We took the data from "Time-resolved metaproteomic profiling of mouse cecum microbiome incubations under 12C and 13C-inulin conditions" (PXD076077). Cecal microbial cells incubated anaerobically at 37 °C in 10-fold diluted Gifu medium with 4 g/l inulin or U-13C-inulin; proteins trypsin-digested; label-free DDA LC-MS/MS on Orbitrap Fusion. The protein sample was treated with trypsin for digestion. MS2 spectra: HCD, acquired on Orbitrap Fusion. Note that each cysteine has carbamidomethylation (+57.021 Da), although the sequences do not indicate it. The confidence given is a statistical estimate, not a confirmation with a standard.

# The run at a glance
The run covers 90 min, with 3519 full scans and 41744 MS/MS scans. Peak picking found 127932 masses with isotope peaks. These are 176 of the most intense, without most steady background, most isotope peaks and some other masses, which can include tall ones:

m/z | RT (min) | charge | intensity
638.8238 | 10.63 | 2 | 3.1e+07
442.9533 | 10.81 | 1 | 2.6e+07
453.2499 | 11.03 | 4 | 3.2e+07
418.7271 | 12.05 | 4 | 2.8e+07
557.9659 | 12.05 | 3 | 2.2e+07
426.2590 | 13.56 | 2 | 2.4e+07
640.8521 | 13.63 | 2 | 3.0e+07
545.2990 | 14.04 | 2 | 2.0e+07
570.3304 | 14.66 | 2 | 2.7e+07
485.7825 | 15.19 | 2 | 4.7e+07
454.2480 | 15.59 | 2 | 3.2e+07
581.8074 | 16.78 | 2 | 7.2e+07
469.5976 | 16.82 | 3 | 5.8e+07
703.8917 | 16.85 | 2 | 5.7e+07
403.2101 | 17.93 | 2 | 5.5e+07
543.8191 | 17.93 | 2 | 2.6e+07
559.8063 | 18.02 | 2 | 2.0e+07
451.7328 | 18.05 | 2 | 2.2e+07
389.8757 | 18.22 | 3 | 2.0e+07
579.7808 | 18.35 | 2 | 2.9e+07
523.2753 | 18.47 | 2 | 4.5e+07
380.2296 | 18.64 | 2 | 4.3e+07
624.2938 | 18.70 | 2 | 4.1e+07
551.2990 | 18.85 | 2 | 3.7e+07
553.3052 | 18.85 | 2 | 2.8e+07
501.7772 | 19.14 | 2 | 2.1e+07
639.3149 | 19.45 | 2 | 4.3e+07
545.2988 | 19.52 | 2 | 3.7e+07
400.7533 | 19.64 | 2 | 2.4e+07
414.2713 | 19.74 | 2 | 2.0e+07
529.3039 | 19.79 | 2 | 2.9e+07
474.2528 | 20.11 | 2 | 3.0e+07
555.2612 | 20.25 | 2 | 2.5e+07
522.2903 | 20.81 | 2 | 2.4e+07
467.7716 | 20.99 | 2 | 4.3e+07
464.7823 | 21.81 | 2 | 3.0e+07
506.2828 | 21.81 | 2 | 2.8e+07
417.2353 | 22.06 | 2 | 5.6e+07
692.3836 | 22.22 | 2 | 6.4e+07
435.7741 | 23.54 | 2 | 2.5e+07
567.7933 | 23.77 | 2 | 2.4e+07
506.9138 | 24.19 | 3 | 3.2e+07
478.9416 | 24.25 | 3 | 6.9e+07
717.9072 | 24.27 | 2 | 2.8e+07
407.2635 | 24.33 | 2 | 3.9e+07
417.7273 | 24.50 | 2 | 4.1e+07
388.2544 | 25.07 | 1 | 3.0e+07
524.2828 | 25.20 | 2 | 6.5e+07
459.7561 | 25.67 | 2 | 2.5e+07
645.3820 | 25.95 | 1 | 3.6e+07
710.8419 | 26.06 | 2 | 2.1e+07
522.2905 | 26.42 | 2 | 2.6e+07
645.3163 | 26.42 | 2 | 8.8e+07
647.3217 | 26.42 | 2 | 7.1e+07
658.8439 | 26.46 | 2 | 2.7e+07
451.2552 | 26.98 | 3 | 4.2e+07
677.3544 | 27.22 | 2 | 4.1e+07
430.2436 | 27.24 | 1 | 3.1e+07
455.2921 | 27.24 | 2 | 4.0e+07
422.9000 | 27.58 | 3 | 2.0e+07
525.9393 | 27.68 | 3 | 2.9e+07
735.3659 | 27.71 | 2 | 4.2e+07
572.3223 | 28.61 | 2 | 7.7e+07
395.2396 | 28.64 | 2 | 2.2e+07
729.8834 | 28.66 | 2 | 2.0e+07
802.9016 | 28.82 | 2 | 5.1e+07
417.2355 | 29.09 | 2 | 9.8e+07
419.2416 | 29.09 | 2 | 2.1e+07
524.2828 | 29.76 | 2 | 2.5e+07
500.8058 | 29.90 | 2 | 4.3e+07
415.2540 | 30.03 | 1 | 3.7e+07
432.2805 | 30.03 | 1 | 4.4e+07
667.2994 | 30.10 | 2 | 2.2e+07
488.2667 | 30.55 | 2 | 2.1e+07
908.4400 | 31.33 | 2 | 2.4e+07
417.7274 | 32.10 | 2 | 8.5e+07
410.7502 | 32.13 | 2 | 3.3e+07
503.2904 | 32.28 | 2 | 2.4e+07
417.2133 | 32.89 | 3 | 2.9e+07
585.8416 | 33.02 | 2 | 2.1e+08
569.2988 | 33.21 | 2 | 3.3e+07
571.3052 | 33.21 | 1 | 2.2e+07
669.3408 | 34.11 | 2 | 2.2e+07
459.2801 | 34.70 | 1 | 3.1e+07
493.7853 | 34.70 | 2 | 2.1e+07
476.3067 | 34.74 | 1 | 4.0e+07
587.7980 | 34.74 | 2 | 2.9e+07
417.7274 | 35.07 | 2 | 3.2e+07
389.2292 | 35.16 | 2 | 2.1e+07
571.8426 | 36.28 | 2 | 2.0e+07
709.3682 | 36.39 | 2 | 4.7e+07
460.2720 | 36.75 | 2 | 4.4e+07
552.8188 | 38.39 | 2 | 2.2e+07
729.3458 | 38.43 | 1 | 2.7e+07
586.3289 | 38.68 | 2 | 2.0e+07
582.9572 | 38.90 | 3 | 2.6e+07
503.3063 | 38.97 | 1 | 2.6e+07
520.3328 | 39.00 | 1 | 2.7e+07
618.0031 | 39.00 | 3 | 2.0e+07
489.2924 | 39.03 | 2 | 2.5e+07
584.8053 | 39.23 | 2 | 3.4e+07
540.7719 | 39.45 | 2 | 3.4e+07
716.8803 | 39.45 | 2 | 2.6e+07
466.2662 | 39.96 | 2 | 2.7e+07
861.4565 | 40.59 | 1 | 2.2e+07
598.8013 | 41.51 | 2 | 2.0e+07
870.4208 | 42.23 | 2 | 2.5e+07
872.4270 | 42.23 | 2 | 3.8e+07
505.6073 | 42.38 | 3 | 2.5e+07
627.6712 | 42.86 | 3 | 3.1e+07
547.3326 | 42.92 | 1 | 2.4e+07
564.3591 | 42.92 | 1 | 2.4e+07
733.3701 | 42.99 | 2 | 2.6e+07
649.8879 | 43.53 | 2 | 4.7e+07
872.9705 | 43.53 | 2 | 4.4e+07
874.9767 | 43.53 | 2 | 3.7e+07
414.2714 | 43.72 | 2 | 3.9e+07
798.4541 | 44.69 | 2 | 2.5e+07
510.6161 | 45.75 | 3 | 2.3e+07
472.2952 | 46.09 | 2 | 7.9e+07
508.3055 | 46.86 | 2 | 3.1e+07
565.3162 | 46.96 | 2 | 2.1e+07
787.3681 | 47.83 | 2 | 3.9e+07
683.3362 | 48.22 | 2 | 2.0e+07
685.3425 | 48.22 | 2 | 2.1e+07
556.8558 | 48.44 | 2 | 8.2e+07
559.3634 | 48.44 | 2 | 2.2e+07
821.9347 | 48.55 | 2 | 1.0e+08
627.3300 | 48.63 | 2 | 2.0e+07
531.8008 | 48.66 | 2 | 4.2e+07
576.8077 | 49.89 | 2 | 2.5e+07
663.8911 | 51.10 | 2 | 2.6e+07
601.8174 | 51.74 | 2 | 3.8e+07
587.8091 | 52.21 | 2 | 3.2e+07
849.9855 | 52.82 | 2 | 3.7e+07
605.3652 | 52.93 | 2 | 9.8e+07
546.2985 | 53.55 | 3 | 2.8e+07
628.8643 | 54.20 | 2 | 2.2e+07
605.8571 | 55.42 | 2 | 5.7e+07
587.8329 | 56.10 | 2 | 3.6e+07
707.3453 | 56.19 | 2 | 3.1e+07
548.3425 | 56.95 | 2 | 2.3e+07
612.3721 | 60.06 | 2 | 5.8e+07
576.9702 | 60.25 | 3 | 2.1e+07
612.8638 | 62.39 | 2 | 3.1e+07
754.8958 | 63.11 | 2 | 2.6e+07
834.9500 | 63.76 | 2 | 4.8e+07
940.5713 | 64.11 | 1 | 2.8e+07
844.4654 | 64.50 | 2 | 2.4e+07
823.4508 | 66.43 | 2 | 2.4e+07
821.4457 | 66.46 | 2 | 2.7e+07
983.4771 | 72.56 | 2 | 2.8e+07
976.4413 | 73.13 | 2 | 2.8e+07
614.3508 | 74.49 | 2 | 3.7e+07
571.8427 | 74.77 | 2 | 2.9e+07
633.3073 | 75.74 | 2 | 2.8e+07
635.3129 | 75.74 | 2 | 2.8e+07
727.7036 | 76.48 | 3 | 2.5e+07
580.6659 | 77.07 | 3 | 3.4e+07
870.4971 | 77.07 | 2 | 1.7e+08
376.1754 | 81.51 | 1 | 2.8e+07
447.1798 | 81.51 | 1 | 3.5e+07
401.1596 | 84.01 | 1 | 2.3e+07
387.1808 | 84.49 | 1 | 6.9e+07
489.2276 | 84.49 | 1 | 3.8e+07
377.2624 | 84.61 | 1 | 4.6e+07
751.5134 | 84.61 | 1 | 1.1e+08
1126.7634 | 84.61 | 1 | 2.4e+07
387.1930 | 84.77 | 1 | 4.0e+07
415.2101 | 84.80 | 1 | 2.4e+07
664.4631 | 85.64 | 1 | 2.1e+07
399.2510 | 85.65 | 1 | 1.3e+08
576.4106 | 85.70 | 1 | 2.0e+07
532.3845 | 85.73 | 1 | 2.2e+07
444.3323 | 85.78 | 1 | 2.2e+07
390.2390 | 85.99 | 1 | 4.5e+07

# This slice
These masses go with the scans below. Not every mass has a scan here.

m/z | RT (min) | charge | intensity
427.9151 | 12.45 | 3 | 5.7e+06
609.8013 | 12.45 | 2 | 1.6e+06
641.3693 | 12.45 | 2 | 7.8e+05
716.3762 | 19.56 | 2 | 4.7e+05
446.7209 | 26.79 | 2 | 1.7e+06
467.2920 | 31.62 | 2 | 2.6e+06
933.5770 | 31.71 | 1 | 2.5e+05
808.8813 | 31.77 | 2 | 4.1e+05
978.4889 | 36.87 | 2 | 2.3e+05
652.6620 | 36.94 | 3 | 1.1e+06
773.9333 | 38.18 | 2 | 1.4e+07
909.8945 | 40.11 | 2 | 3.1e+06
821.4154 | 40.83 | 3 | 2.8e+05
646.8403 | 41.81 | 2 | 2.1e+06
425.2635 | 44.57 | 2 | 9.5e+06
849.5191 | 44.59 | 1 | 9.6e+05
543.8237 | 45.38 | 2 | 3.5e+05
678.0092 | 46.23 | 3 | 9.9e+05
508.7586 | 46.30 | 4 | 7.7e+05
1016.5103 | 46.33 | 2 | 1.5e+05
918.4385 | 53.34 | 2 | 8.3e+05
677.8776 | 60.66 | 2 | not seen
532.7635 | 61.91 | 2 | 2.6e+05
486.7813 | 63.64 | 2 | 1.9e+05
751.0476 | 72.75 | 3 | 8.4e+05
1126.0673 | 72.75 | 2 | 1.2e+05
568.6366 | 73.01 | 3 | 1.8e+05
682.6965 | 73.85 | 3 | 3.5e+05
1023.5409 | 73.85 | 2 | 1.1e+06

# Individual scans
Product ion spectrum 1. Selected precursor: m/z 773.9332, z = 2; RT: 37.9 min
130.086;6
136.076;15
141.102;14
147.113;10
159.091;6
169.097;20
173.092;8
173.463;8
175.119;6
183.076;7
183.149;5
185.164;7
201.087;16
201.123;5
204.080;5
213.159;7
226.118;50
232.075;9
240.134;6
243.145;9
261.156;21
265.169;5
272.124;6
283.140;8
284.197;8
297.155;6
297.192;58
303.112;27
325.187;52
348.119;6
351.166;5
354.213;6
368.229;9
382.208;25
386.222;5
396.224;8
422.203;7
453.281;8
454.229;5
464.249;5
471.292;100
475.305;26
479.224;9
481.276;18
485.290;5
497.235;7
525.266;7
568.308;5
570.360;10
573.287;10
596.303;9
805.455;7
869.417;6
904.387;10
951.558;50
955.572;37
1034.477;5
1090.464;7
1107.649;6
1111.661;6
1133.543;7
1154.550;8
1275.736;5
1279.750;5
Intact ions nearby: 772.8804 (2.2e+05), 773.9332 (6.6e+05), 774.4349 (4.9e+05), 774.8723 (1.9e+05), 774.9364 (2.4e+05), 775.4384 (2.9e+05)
Peak identities: 130.086 -> y(1)-NH3, 147.113 -> y(1), 173.092 -> a(2), 183.076 -> b(2)-H2O, 201.087 -> b(2), 226.118 -> int PAG, 240.134 -> int AAP, 243.145 -> y(2)-H2O, 261.156 -> y(2), 272.124 -> b(3), 283.140 -> int PAN, 297.155 -> int APAG, 325.187 -> int PIN, 351.166 -> b(4)-H2O, 382.208 -> int VPAN, 422.203 -> b(5)-H2O, 453.281 -> y(4)-H2O, 471.292 -> y(4), 479.224 -> b(6)-H2O, 481.276 -> int PANVV, 497.235 -> b(6), 568.308 -> a(7), 570.360 -> y(5), 596.303 -> b(7), 951.558 -> y(9), 1107.649 -> y(11), 1275.736 -> y(13)
Best hit: EAAPAGVPANVVPINK (prob. 99%)

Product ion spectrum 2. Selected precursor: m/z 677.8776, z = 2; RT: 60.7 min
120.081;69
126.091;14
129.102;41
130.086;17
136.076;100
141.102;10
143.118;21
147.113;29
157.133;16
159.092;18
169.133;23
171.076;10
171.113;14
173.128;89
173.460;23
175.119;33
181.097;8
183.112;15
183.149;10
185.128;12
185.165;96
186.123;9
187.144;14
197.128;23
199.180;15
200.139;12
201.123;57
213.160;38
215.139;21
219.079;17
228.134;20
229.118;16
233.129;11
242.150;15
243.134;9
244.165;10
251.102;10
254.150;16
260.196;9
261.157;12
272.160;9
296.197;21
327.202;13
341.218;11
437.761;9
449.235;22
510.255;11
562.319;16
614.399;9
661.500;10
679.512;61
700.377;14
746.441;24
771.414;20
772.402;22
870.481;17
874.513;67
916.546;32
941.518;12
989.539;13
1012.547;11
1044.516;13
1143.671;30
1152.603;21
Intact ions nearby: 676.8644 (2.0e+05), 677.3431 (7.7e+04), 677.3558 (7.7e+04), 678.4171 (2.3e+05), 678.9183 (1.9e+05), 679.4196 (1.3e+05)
Peak identities: 159.092 -> imm(W), 175.119 -> y(1), 244.165 -> a(3), 254.150 -> b(3)-H2O, 272.160 -> b(3), 700.377 -> y(5), 771.414 -> y(6), 870.481 -> y(7), 941.518 -> y(8), 1012.547 -> y(9)
Best hit: ASIAAAVAPLEWR (prob. 90%)

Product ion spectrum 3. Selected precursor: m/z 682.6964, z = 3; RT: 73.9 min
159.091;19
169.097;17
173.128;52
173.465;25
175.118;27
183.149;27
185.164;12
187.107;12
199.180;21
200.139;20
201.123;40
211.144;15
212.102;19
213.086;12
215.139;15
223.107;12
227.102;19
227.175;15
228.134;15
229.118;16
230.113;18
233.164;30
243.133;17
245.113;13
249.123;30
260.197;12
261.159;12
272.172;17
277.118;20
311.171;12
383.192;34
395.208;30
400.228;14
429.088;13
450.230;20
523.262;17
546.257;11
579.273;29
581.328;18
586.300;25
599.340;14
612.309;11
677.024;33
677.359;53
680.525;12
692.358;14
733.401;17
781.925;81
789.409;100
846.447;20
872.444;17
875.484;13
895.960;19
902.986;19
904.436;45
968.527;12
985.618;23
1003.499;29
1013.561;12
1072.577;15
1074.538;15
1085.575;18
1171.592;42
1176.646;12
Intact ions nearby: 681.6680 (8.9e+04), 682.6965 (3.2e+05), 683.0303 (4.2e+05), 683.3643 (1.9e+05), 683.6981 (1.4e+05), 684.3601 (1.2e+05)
Peak identities: 173.128 -> a(2), 175.118 -> y(1), 201.123 -> b(2), 383.192 -> int PAVD, 395.208 -> y(7)++, 450.230 -> y(4), 579.273 -> y(5), 581.328 -> b(6)-H2O, 586.300 -> y(11)++, 599.340 -> b(6), 677.024 -> parent-NH3+++, 677.359 -> parent-NH3+++ 13C, 692.358 -> y(6), 789.409 -> y(7), 875.484 -> b(8), 904.436 -> y(8), 1003.499 -> y(9), 1074.538 -> y(10), 1171.592 -> y(11)
Best hit: SIVELGIYPAVDPLESTSR (prob. 99%)

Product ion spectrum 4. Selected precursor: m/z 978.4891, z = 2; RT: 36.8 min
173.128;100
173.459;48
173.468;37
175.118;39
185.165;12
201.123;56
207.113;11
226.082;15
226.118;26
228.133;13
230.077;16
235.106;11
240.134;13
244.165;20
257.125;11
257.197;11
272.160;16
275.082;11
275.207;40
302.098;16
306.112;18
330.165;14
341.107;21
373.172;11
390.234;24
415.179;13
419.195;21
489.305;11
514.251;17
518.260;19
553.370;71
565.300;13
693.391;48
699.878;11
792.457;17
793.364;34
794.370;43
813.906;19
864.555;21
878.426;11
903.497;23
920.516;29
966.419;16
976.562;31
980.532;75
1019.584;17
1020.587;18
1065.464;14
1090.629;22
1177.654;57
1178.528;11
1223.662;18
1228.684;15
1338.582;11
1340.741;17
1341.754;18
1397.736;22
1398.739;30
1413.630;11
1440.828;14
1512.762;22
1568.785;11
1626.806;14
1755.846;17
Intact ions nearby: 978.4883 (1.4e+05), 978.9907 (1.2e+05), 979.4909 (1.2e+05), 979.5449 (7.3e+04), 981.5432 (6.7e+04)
Peak identities: 173.128 -> a(2), 201.123 -> b(2), 257.197 -> y(2)-H2O, 275.207 -> y(2), 330.165 -> b(3), 390.234 -> y(3), 489.305 -> y(4), 693.391 -> y(6), 792.457 -> y(7), 813.906 -> y(15)++, 878.426 -> y(16)++, 903.497 -> y(8)-NH3, 920.516 -> y(8), 1019.584 -> y(9), 1020.587 -> y(9) 13C, 1090.629 -> y(10), 1177.654 -> y(11), 1397.736 -> y(13), 1398.739 -> y(13) 13C, 1512.762 -> y(14), 1626.806 -> y(15), 1755.846 -> y(16)
Best hit: TVENDGYSAVQVGFVDKK (prob. 99%)

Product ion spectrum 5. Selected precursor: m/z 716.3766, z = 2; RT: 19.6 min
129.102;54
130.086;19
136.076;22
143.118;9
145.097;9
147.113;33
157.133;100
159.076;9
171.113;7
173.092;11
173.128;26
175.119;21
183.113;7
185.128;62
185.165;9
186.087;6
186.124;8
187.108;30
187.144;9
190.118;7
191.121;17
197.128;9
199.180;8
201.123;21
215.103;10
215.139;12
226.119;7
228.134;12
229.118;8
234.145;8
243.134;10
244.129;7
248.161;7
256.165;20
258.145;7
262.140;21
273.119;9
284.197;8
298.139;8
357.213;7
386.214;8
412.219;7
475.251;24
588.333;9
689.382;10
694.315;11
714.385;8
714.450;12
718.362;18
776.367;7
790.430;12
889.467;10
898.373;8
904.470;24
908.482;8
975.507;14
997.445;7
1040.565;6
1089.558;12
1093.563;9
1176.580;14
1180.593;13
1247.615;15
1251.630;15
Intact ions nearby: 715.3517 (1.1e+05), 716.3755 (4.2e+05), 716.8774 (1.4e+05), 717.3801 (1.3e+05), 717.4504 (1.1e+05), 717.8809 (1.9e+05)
Peak identities: 129.102 -> y(1)-H2O, 130.086 -> y(1)-NH3, 147.113 -> y(1), 157.133 -> a(2), 159.076 -> int AS, 185.128 -> b(2), 186.087 -> int NA, 187.108 -> int VD-CO, 187.144 -> int TI-CO, 197.128 -> int TI-H2O, 215.103 -> int VD, 215.139 -> int TI, 228.134 -> int IN, 244.129 -> y(2)-H2O, 256.165 -> b(3), 262.140 -> y(2), 273.119 -> int ASN, 475.251 -> y(4), 588.333 -> y(5), 689.382 -> y(6), 790.430 -> y(7), 904.470 -> y(8), 975.507 -> y(9), 1089.558 -> y(10), 1176.580 -> y(11), 1247.615 -> y(12)
Best hit: AIASNANTTINVDK (prob. 99%)

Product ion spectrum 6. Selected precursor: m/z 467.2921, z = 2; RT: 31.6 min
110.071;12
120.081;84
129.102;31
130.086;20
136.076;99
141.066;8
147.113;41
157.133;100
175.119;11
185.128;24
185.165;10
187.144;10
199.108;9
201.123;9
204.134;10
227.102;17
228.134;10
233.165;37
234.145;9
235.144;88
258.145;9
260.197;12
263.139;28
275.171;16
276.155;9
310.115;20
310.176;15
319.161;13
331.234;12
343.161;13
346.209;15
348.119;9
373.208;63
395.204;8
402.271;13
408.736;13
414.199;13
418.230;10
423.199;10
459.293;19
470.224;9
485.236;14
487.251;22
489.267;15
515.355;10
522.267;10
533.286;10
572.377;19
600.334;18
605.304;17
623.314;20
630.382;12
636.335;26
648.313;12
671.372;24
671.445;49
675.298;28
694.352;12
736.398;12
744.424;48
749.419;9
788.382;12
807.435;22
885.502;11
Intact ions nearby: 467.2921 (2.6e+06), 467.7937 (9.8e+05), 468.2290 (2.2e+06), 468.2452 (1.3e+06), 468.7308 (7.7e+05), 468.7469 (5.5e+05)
Peak identities: 129.102 -> y(1)-H2O, 130.086 -> y(1)-NH3, 136.076 -> imm(Y), 147.113 -> y(1), 204.134 -> y(2), 235.144 -> a(2), 258.145 -> y(3)-NH3, 263.139 -> b(2), 275.171 -> y(3), 346.209 -> y(4), 459.293 -> y(5), 572.377 -> y(6), 671.445 -> y(7)
Best hit: YVVILAAGK (prob. 99%)

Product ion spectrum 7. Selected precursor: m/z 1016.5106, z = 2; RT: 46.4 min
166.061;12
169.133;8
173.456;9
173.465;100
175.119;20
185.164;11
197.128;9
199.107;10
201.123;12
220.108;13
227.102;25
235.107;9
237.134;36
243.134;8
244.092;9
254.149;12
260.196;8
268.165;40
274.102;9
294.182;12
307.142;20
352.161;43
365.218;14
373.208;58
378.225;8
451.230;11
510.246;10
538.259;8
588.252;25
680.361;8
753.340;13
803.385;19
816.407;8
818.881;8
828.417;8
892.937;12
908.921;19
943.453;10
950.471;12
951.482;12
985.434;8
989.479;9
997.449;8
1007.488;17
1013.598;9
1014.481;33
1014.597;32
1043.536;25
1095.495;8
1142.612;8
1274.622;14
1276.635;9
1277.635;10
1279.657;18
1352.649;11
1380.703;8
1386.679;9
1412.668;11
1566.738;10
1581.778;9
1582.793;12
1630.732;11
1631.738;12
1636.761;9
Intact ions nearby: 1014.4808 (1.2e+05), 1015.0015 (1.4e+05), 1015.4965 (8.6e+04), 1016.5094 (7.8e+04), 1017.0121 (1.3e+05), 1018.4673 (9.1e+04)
Peak identities: 237.134 -> b(2), 274.102 -> int SDA, 294.182 -> y(2), 352.161 -> b(3), 365.218 -> y(3), 451.230 -> b(4), 538.259 -> b(5), 680.361 -> y(6), 753.340 -> b(7), 943.453 -> b(17)++, 989.479 -> b(9), 1007.488 -> parent-H2O++, 1043.536 -> y(9), 1142.612 -> y(10), 1279.657 -> y(11), 1352.649 -> b(12), 1380.703 -> y(12), 1581.778 -> y(14), 1582.793 -> y(14) 13C
Best hit: VHDVSNTHVSYLISDAFK (prob. 99%)

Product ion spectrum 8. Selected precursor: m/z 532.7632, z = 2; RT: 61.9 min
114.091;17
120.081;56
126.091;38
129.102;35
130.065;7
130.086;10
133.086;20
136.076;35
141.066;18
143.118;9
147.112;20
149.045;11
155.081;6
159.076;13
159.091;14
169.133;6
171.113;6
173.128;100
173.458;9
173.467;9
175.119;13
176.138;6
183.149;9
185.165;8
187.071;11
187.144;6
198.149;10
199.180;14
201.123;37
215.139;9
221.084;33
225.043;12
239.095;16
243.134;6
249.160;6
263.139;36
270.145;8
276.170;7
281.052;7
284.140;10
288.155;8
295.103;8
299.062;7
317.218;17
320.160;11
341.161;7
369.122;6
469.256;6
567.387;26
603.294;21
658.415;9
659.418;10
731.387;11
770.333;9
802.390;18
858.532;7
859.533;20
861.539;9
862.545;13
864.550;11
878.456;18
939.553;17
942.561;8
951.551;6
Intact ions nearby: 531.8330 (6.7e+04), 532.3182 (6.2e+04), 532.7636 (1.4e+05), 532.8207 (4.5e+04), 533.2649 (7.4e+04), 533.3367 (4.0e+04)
Peak identities: 120.081 -> imm(F), 159.076 -> a(2), 159.091 -> imm(W), 187.071 -> b(2), 263.139 -> y(2), 320.160 -> y(3), 341.161 -> int PWG, 469.256 -> int KPWG, 603.294 -> y(5), 731.387 -> y(6), 802.390 -> b(7), 878.456 -> y(7)
Best hit: ADFKPWGPF (prob. 99%)

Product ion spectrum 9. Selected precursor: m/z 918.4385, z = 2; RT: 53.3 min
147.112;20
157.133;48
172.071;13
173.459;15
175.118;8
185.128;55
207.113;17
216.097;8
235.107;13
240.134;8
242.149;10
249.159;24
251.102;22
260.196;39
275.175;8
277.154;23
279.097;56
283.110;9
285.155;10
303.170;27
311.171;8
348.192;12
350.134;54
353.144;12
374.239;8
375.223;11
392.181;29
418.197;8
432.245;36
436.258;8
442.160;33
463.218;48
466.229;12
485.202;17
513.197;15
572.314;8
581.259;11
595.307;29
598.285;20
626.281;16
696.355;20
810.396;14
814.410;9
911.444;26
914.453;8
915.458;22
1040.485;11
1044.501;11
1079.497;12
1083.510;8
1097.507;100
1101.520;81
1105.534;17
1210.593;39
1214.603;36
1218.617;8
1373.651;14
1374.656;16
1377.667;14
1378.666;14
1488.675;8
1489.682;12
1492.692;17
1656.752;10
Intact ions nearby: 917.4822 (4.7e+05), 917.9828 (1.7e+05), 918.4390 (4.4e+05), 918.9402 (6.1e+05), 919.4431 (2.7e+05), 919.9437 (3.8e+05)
Peak identities: 147.112 -> y(1), 157.133 -> a(2), 185.128 -> b(2), 207.113 -> int AY-CO, 216.097 -> int TN, 235.107 -> int AY, 249.159 -> int YL-CO, 251.102 -> int YD-CO, 260.196 -> y(2), 277.154 -> int YL, 279.097 -> int YD, 348.192 -> b(3), 350.134 -> int AYD, 375.223 -> y(3), 392.181 -> int DYL, 432.245 -> y(4), 442.160 -> int YDY, 463.218 -> b(4), 513.197 -> int AYDY, 595.307 -> y(5), 598.285 -> a(5), 626.281 -> b(5), 696.355 -> y(6), 810.396 -> y(7), 911.444 -> y(8), 1040.485 -> y(9), 1079.497 -> y(10)-H2O, 1097.507 -> y(10), 1210.593 -> y(11), 1373.651 -> y(12), 1374.656 -> y(12) 13C, 1488.675 -> y(13), 1489.682 -> y(13) 13C
Best hit: IAYDYLGETNTYGDLK (prob. 99%)

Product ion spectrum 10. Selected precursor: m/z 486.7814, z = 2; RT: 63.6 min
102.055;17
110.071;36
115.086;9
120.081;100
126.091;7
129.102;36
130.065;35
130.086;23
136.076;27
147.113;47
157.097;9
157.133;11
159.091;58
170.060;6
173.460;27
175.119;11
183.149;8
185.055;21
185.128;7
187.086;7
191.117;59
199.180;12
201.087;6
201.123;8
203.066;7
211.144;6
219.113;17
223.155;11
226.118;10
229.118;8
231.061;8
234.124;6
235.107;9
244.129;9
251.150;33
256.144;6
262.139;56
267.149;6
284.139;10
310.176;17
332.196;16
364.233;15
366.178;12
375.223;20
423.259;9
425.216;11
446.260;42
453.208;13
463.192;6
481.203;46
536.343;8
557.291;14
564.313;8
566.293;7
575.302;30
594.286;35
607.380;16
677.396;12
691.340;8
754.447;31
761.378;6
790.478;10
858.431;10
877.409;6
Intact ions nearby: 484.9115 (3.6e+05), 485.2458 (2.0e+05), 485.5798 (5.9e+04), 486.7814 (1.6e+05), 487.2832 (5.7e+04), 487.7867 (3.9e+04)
Peak identities: 120.081 -> imm(F), 129.102 -> y(1)-H2O, 130.086 -> y(1)-NH3, 136.076 -> imm(Y), 147.113 -> y(1), 191.117 -> a(2), 219.113 -> b(2), 310.176 -> y(2), 332.196 -> int FAL, 366.178 -> b(3), 423.259 -> y(3), 536.343 -> y(4), 607.380 -> y(5), 754.447 -> y(6)
Best hit: AFFALLYK (prob. 99%)

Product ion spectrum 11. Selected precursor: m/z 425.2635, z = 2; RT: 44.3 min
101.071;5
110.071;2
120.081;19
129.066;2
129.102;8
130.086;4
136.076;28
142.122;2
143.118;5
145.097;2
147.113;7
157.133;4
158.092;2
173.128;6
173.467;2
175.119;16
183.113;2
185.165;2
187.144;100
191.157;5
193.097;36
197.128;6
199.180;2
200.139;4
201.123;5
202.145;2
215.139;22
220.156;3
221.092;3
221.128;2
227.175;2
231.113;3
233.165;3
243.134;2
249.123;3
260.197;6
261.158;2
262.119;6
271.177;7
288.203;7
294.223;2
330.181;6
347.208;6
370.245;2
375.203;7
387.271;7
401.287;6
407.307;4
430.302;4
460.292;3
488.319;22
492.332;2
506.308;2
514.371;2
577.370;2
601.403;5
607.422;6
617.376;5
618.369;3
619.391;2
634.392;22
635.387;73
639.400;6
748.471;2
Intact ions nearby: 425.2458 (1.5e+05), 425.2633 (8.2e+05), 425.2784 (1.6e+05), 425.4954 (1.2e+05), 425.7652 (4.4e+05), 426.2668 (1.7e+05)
Peak identities: 120.081 -> imm(F), 158.092 -> y(1)-NH3, 173.128 -> int TV-CO, 175.119 -> y(1), 183.113 -> int TV-H2O, 187.144 -> a(2), 197.128 -> b(2)-H2O, 201.123 -> int TV, 215.139 -> b(2), 221.128 -> int FT-CO, 231.113 -> int FT-H2O, 233.165 -> int LF-CO, 249.123 -> int FT, 261.158 -> int LF, 271.177 -> y(2)-NH3, 288.203 -> y(2), 370.245 -> y(3)-NH3, 387.271 -> y(3), 488.319 -> y(4), 617.376 -> y(5)-H2O, 635.387 -> y(5), 748.471 -> y(6)
Best hit: TLFTVLR (prob. 95%)

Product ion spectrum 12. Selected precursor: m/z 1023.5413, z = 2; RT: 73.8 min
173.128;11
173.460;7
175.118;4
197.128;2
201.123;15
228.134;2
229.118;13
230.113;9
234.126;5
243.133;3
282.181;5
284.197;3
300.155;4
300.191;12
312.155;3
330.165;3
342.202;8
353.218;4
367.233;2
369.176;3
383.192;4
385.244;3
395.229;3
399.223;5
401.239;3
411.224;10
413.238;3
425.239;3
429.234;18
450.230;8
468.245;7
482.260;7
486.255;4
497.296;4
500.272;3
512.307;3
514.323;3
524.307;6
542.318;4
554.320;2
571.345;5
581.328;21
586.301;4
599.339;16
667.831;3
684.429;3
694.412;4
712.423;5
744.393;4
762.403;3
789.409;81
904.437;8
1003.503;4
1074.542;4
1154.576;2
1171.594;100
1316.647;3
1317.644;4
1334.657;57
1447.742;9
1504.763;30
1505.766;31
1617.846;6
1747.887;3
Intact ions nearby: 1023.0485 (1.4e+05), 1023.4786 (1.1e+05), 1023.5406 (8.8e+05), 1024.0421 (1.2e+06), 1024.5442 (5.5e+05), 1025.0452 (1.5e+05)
The same neutral mass as scan 3, in a different charge state and at about the same time. Shared peaks include that scan's y(1), y(4), y(7), y(8), y(9), y(10), y(11) and y(11)++.
Peak identities: 173.128 -> a(2), 175.118 -> y(1), 201.123 -> b(2), 229.118 -> int VE, 243.133 -> int EL, 282.181 -> b(3)-H2O, 284.197 -> int LGI, 300.155 -> int ELG, 300.191 -> b(3), 312.155 -> int VDP, 330.165 -> int LES, 342.202 -> int IVE, 383.192 -> int PAVD, 399.223 -> int VELG, 401.239 -> a(4), 411.224 -> b(4)-H2O, 413.238 -> int ELGI, 425.239 -> int VDPL, 429.234 -> b(4), 450.230 -> y(4), 514.323 -> a(5), 524.307 -> b(5)-H2O, 542.318 -> b(5), 571.345 -> a(6), 581.328 -> b(6)-H2O, 586.301 -> y(11)++, 599.339 -> b(6), 667.831 -> y(12)++, 684.429 -> a(7), 694.412 -> b(7)-H2O, 712.423 -> b(7), 789.409 -> y(7), 904.437 -> y(8), 1003.503 -> y(9), 1074.542 -> y(10), 1154.576 -> y(11)-NH3, 1171.594 -> y(11), 1316.647 -> y(12)-H2O, 1317.644 -> y(12)-H2O 13C, 1334.657 -> y(12), 1447.742 -> y(13), 1504.763 -> y(14), 1505.766 -> y(14) 13C, 1617.846 -> y(15)
Best hit: SIVELGIYPAVDPLESTSR (prob. 99%)

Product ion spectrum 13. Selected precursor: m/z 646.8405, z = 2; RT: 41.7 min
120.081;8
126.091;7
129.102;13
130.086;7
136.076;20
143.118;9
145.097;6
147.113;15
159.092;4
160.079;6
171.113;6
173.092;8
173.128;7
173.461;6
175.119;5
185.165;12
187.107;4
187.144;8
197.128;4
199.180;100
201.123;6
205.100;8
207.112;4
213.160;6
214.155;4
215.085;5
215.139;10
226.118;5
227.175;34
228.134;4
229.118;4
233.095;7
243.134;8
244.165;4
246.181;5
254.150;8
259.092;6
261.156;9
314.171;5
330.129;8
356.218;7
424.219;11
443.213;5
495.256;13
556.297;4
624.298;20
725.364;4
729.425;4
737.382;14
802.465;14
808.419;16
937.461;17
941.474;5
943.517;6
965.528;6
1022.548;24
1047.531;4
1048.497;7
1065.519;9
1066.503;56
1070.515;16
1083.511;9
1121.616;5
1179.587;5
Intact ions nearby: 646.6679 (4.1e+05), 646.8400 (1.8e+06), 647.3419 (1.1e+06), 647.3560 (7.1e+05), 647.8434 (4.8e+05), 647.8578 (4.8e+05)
Peak identities: 129.102 -> y(1)-H2O, 130.086 -> y(1)-NH3, 136.076 -> imm(Y), 147.113 -> y(1), 199.180 -> a(2), 215.139 -> int IE-CO, 227.175 -> b(2), 243.134 -> int IE, 259.092 -> int EE, 261.156 -> y(2), 314.171 -> int EAI, 330.129 -> int EEA, 356.218 -> b(3), 424.219 -> y(3), 443.213 -> int IEEA, 495.256 -> y(4), 556.297 -> b(5), 624.298 -> y(5), 737.382 -> y(6), 808.419 -> y(7), 937.461 -> y(8), 1048.497 -> y(9)-H2O, 1066.503 -> y(9), 1179.587 -> y(10)
Best hit: LIEEAIEAYNK (prob. 99%)

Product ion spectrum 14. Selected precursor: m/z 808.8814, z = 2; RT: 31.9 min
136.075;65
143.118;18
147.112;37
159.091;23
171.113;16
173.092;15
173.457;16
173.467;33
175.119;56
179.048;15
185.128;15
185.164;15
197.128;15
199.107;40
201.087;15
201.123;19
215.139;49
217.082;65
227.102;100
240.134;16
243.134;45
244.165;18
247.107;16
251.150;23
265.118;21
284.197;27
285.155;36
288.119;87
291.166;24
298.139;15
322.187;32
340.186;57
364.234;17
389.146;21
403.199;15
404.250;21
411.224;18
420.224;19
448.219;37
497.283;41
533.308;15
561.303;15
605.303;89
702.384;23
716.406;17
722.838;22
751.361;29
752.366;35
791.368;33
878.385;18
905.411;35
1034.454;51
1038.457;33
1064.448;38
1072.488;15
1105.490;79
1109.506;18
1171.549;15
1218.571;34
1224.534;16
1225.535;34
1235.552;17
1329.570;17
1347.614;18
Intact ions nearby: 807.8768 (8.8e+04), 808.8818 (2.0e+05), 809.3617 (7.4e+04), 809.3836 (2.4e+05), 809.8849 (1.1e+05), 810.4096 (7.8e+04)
Peak identities: 173.092 -> b(2), 175.119 -> y(1), 298.139 -> int APE, 322.187 -> y(2), 340.186 -> int PEI, 411.224 -> int APEI, 605.303 -> y(5), 722.838 -> y(13)++, 791.368 -> y(7), 905.411 -> y(8), 1034.454 -> y(9), 1105.490 -> y(10), 1109.506 -> b(11), 1218.571 -> y(11), 1347.614 -> y(12)
Best hit: TAPEIAENGEPGEFR (prob. 99%)

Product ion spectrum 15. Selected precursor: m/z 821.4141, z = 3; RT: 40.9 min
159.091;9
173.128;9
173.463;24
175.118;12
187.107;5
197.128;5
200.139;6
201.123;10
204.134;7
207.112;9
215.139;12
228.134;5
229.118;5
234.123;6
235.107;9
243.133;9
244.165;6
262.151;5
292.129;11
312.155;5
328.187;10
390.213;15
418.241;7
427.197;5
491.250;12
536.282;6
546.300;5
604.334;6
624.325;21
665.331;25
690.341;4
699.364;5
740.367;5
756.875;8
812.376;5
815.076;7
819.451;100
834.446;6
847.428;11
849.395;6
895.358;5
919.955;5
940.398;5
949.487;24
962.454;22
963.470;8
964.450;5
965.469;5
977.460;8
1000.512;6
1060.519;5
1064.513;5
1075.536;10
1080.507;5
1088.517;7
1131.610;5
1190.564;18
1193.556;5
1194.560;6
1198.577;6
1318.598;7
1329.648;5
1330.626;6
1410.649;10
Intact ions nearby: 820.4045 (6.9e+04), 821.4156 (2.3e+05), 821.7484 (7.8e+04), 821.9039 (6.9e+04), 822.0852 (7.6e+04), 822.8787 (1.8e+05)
Peak identities: 159.091 -> imm(W), 187.107 -> y(2)-NH3, 204.134 -> y(2), 215.139 -> a(2), 243.133 -> b(2), 390.213 -> y(3), 536.282 -> b(5), 624.325 -> y(5), 699.364 -> b(13)++, 740.367 -> y(20)+++, 756.875 -> b(14)++, 815.076 -> parent-H2O+++, 834.446 -> b(8), 949.487 -> y(8), 963.470 -> y(17)++, 1000.512 -> b(10)-H2O, 1060.519 -> y(19)++, 1064.513 -> y(9), 1131.610 -> b(11), 1193.556 -> y(10), 1194.560 -> y(10) 13C, 1330.626 -> y(11)
Best hit: ELVGHGIQPSIHEDPEVPHWGK with an M+1 precursor (prob. 99%)

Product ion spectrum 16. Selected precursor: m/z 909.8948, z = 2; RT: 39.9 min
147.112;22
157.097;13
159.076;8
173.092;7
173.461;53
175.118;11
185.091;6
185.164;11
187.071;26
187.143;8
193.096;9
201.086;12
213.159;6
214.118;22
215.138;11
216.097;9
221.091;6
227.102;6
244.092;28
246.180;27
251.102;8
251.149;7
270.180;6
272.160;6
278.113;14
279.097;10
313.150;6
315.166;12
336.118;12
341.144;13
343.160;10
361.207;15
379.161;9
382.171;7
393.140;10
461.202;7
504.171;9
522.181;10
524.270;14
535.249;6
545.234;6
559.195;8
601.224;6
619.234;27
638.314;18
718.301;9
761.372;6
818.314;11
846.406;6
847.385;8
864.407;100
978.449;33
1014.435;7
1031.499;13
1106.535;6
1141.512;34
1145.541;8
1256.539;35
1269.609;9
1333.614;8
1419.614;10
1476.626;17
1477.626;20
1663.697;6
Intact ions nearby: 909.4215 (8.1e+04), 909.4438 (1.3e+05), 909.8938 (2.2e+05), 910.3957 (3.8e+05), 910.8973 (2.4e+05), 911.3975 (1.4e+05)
Peak identities: 147.112 -> y(1), 157.097 -> b(2), 159.076 -> int GE-CO, 187.071 -> int GE, 193.096 -> int GY-CO, 214.118 -> b(3), 216.097 -> int EN-CO, 221.091 -> int GY, 227.102 -> int PE, 244.092 -> int EN, 246.180 -> y(2), 251.102 -> int YD-CO, 278.113 -> int YN, 279.097 -> int YD, 315.166 -> a(4), 336.118 -> int GYD, 341.144 -> int NPE, 343.160 -> b(4), 361.207 -> y(3), 382.171 -> b(5)-H2O, 393.140 -> int DYN, 522.181 -> int ENYD, 524.270 -> y(4), 545.234 -> b(6)-H2O, 619.234 -> int PENYD, 638.314 -> y(5), 718.301 -> int PENYDV, 847.385 -> y(7)-NH3, 864.407 -> y(7), 978.449 -> y(8), 1141.512 -> y(9), 1256.539 -> y(10), 1419.614 -> y(11), 1476.626 -> y(12), 1477.626 -> y(12) 13C
Best hit: GVGEGYDYNPENYDVK (prob. 99%)

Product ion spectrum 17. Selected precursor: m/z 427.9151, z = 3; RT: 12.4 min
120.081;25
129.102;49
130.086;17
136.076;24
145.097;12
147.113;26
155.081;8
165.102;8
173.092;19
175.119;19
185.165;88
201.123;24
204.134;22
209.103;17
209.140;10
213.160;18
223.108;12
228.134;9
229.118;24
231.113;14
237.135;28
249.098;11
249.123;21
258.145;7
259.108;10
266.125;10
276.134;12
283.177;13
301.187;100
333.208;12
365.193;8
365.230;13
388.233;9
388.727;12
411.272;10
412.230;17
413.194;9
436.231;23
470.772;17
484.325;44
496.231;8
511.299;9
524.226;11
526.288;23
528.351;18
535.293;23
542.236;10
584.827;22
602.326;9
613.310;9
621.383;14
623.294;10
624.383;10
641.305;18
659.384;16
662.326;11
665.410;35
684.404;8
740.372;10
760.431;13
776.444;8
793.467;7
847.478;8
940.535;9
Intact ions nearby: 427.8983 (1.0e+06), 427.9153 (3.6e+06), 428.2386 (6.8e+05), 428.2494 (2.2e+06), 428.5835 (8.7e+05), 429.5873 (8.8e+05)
Peak identities: 120.081 -> imm(F), 129.102 -> y(1)-H2O, 130.086 -> y(1)-NH3, 147.113 -> y(1), 155.081 -> int PG, 185.165 -> a(2), 201.123 -> int VE-CO, 204.134 -> y(2), 209.140 -> int HV-CO, 213.160 -> b(2), 229.118 -> int VE, 237.135 -> int HV, 266.125 -> int QH, 276.134 -> int FQ, 283.177 -> y(3)-H2O, 301.187 -> y(3), 333.208 -> y(6)++, 365.193 -> int QHV, 365.230 -> int HVK, 388.727 -> y(7)-NH3++, 411.272 -> y(4)-H2O, 413.194 -> int FQH, 470.772 -> y(8)++, 526.288 -> y(9)-H2O++, 528.351 -> y(5), 535.293 -> y(9)++, 542.236 -> int EFQH, 584.827 -> y(10)++, 665.410 -> y(6), 776.444 -> y(7)-NH3, 793.467 -> y(7), 940.535 -> y(8)
Best hit: IVEFQHVKPGK (prob. 98%)
Likely interfering peptide: HALNPEHPVLR (3+), giving 175.119 -> y(1), 209.103 -> b(2), 436.231 -> b(4), 484.325 -> y(4), 621.383 -> y(5), 662.326 -> b(6), 847.478 -> y(7)

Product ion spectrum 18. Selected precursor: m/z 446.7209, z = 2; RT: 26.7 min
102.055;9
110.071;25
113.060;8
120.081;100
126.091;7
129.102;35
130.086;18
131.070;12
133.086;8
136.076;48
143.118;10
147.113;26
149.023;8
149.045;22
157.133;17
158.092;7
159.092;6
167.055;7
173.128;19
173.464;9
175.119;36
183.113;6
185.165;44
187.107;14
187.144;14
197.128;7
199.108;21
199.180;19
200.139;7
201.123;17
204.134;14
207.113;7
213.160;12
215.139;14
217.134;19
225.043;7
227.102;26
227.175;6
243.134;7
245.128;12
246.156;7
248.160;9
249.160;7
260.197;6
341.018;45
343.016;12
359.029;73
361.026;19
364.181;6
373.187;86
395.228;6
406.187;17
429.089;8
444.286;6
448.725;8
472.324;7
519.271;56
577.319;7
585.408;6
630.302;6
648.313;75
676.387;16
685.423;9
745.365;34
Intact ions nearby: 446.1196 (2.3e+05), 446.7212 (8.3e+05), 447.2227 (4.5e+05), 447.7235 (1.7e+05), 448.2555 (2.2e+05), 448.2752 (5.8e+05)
Peak identities: 102.055 -> imm(E), 120.081 -> imm(F), 158.092 -> y(1)-NH3, 175.119 -> y(1), 217.134 -> a(2), 245.128 -> b(2), 246.156 -> y(2), 364.181 -> y(6)-H2O++, 373.187 -> y(6)++, 406.187 -> y(3), 519.271 -> y(4), 630.302 -> y(5)-H2O, 648.313 -> y(5), 745.365 -> y(6)
Best hit: FPELCAR (prob. 98%)

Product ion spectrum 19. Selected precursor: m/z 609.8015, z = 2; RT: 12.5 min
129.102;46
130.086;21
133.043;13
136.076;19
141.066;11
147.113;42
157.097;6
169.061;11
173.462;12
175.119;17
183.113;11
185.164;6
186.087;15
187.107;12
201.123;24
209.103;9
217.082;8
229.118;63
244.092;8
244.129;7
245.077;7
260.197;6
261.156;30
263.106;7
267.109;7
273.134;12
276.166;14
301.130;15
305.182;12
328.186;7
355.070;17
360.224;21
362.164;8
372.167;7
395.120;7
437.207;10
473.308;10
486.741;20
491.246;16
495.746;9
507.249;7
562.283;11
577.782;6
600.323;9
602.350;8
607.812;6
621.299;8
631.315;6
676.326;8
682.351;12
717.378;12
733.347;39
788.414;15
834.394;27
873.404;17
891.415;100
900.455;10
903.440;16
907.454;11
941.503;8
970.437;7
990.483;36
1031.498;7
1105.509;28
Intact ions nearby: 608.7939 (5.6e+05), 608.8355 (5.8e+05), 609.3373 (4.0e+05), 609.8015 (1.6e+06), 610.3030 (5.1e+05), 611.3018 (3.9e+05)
Peak identities: 129.102 -> y(1)-H2O, 130.086 -> y(1)-NH3, 147.113 -> y(1), 169.061 -> b(2)-NH3, 186.087 -> b(2), 244.129 -> y(2)-NH3, 261.156 -> y(2), 360.224 -> y(3), 473.308 -> y(4), 507.249 -> y(9)-H2O++, 602.350 -> y(5), 717.378 -> y(6), 788.414 -> y(7), 903.440 -> y(8), 1031.498 -> y(9)
Best hit: ANQDADEIVNK with an M+2 precursor (prob. 90%)

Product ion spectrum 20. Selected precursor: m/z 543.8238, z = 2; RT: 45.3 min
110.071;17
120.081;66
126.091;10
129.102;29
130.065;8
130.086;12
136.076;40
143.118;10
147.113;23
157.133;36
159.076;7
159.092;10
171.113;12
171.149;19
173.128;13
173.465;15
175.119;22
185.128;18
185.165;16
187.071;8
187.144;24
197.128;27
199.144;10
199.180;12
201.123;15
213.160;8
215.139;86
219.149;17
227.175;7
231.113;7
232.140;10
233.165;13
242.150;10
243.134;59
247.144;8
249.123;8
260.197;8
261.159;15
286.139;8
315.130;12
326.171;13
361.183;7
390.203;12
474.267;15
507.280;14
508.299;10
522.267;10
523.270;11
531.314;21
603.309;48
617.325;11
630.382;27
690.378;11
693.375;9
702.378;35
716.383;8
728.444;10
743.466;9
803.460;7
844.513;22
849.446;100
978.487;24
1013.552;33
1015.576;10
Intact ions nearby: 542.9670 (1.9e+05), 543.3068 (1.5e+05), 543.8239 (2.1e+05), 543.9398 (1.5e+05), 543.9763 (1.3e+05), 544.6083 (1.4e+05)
Peak identities: 129.102 -> y(1)-H2O, 130.086 -> y(1)-NH3, 147.113 -> y(1), 215.139 -> a(2), 243.134 -> b(2), 260.197 -> y(2), 630.382 -> y(6), 844.513 -> y(8)
Best hit: [Acetyl]-TVITIGEALK (prob. 55%)

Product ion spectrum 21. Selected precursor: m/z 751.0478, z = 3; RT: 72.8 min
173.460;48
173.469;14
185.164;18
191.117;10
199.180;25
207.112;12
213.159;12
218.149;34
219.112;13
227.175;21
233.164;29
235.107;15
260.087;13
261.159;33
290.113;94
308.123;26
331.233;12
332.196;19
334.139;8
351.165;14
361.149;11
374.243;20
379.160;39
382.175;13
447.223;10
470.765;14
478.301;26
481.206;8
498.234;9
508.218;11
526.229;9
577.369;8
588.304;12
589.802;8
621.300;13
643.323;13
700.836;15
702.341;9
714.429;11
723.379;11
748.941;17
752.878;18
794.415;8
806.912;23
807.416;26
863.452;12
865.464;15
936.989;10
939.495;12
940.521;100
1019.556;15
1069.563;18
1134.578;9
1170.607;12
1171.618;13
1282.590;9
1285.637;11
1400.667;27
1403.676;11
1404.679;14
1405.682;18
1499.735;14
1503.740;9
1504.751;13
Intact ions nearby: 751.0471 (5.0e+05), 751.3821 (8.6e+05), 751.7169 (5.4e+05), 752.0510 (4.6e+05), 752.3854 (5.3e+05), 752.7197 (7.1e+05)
Peak identities: 185.164 -> int LV-CO, 191.117 -> int AF-CO, 199.180 -> int LL-CO, 207.112 -> int YA-CO, 213.159 -> int LV, 218.149 -> y(2), 219.112 -> int AF, 227.175 -> int LL, 233.164 -> int FL-CO, 235.107 -> int YA, 261.159 -> int FL, 290.113 -> b(3)-H2O, 308.123 -> b(3), 331.233 -> y(3), 332.196 -> int AFL, 351.165 -> a(4), 361.149 -> b(4)-H2O, 374.243 -> int FLL, 379.160 -> b(4), 382.175 -> int YAF, 470.765 -> y(8)++, 478.301 -> y(4), 498.234 -> a(5), 508.218 -> b(5)-H2O, 526.229 -> b(5), 577.369 -> y(5), 621.300 -> b(6)-H2O, 643.323 -> y(11)++, 700.836 -> y(12)++, 714.429 -> y(6), 723.379 -> int PEHVFI, 806.912 -> y(14)++, 807.416 -> y(14)++ 13C, 863.452 -> y(15)++, 936.989 -> y(16)++, 940.521 -> y(8), 1069.563 -> y(9), 1170.607 -> y(10), 1171.618 -> y(10) 13C, 1285.637 -> y(11), 1400.667 -> y(12), 1499.735 -> y(13)
Best hit: GSYAFLLVDDTEPEHVFIAK (prob. 99%)

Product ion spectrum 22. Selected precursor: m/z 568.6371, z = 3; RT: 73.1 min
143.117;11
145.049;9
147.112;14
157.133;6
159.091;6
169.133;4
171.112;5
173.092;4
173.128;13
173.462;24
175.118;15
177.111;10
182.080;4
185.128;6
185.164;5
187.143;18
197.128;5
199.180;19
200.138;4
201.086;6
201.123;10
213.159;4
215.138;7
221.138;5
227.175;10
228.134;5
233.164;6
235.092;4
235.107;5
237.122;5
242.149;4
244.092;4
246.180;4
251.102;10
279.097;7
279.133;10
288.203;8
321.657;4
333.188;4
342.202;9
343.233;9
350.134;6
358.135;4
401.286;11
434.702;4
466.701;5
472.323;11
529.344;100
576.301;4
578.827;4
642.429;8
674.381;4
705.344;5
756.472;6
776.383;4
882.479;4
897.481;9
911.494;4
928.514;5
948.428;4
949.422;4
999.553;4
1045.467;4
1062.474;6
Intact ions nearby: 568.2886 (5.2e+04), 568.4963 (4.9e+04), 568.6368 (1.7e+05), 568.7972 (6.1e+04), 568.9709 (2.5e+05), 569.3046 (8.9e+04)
Peak identities: 143.117 -> int IG-CO, 157.133 -> int AL-CO, 171.112 -> int IG, 173.092 -> int AE-CO, 175.118 -> y(1), 185.128 -> int AL, 199.180 -> a(2), 200.138 -> int NI-CO, 201.086 -> int AE, 227.175 -> b(2), 228.134 -> int NI, 235.107 -> int YA, 242.149 -> int IGA, 244.092 -> int AGD, 251.102 -> int DY-CO, 279.097 -> int DY, 288.203 -> y(2), 342.202 -> b(3), 350.134 -> int DYA, 358.135 -> int AGDN, 401.286 -> y(3), 472.323 -> y(4), 529.344 -> y(5), 576.301 -> b(5), 642.429 -> y(6), 705.344 -> b(6), 756.472 -> y(7), 776.383 -> b(7), 911.494 -> y(9)-NH3, 928.514 -> y(9), 948.428 -> b(9), 999.553 -> y(10), 1062.474 -> b(10)
Best hit: ILDYAEAGDNIGALLR (prob. 50%); else LLDYAEAGDNIGALLR (prob. 50%)

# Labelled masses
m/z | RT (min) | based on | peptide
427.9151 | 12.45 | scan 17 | IVEFQHVKPGK
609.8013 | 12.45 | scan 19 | ANQDADEIVNK with an M+2 precursor
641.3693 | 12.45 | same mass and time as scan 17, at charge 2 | IVEFQHVKPGK
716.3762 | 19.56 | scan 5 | AIASNANTTINVDK
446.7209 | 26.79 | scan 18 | FPELCAR
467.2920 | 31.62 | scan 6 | YVVILAAGK
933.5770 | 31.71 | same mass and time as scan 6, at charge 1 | YVVILAAGK
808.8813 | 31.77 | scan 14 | TAPEIAENGEPGEFR
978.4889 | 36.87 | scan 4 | TVENDGYSAVQVGFVDKK
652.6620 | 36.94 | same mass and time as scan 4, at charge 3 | TVENDGYSAVQVGFVDKK
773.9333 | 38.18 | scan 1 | EAAPAGVPANVVPINK
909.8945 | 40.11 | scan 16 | GVGEGYDYNPENYDVK
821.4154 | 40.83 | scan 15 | ELVGHGIQPSIHEDPEVPHWGK with an M+1 precursor
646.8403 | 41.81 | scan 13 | LIEEAIEAYNK
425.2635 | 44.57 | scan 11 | TLFTVLR
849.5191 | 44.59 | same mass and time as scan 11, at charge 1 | TLFTVLR
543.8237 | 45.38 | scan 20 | [Acetyl]-TVITIGEALK (uncertain)
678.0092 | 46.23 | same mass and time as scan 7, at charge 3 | VHDVSNTHVSYLISDAFK
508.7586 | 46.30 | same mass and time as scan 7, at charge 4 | VHDVSNTHVSYLISDAFK
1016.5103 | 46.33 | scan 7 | VHDVSNTHVSYLISDAFK
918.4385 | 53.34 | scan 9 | IAYDYLGETNTYGDLK
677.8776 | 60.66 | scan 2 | ASIAAAVAPLEWR
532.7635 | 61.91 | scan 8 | ADFKPWGPF
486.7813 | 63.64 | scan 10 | AFFALLYK
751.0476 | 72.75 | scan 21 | GSYAFLLVDDTEPEHVFIAK
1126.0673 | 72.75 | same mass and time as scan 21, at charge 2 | GSYAFLLVDDTEPEHVFIAK
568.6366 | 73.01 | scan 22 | ILDYAEAGDNIGALLR (I or L uncertain)
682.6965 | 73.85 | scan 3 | SIVELGIYPAVDPLESTSR
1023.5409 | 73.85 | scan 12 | SIVELGIYPAVDPLESTSR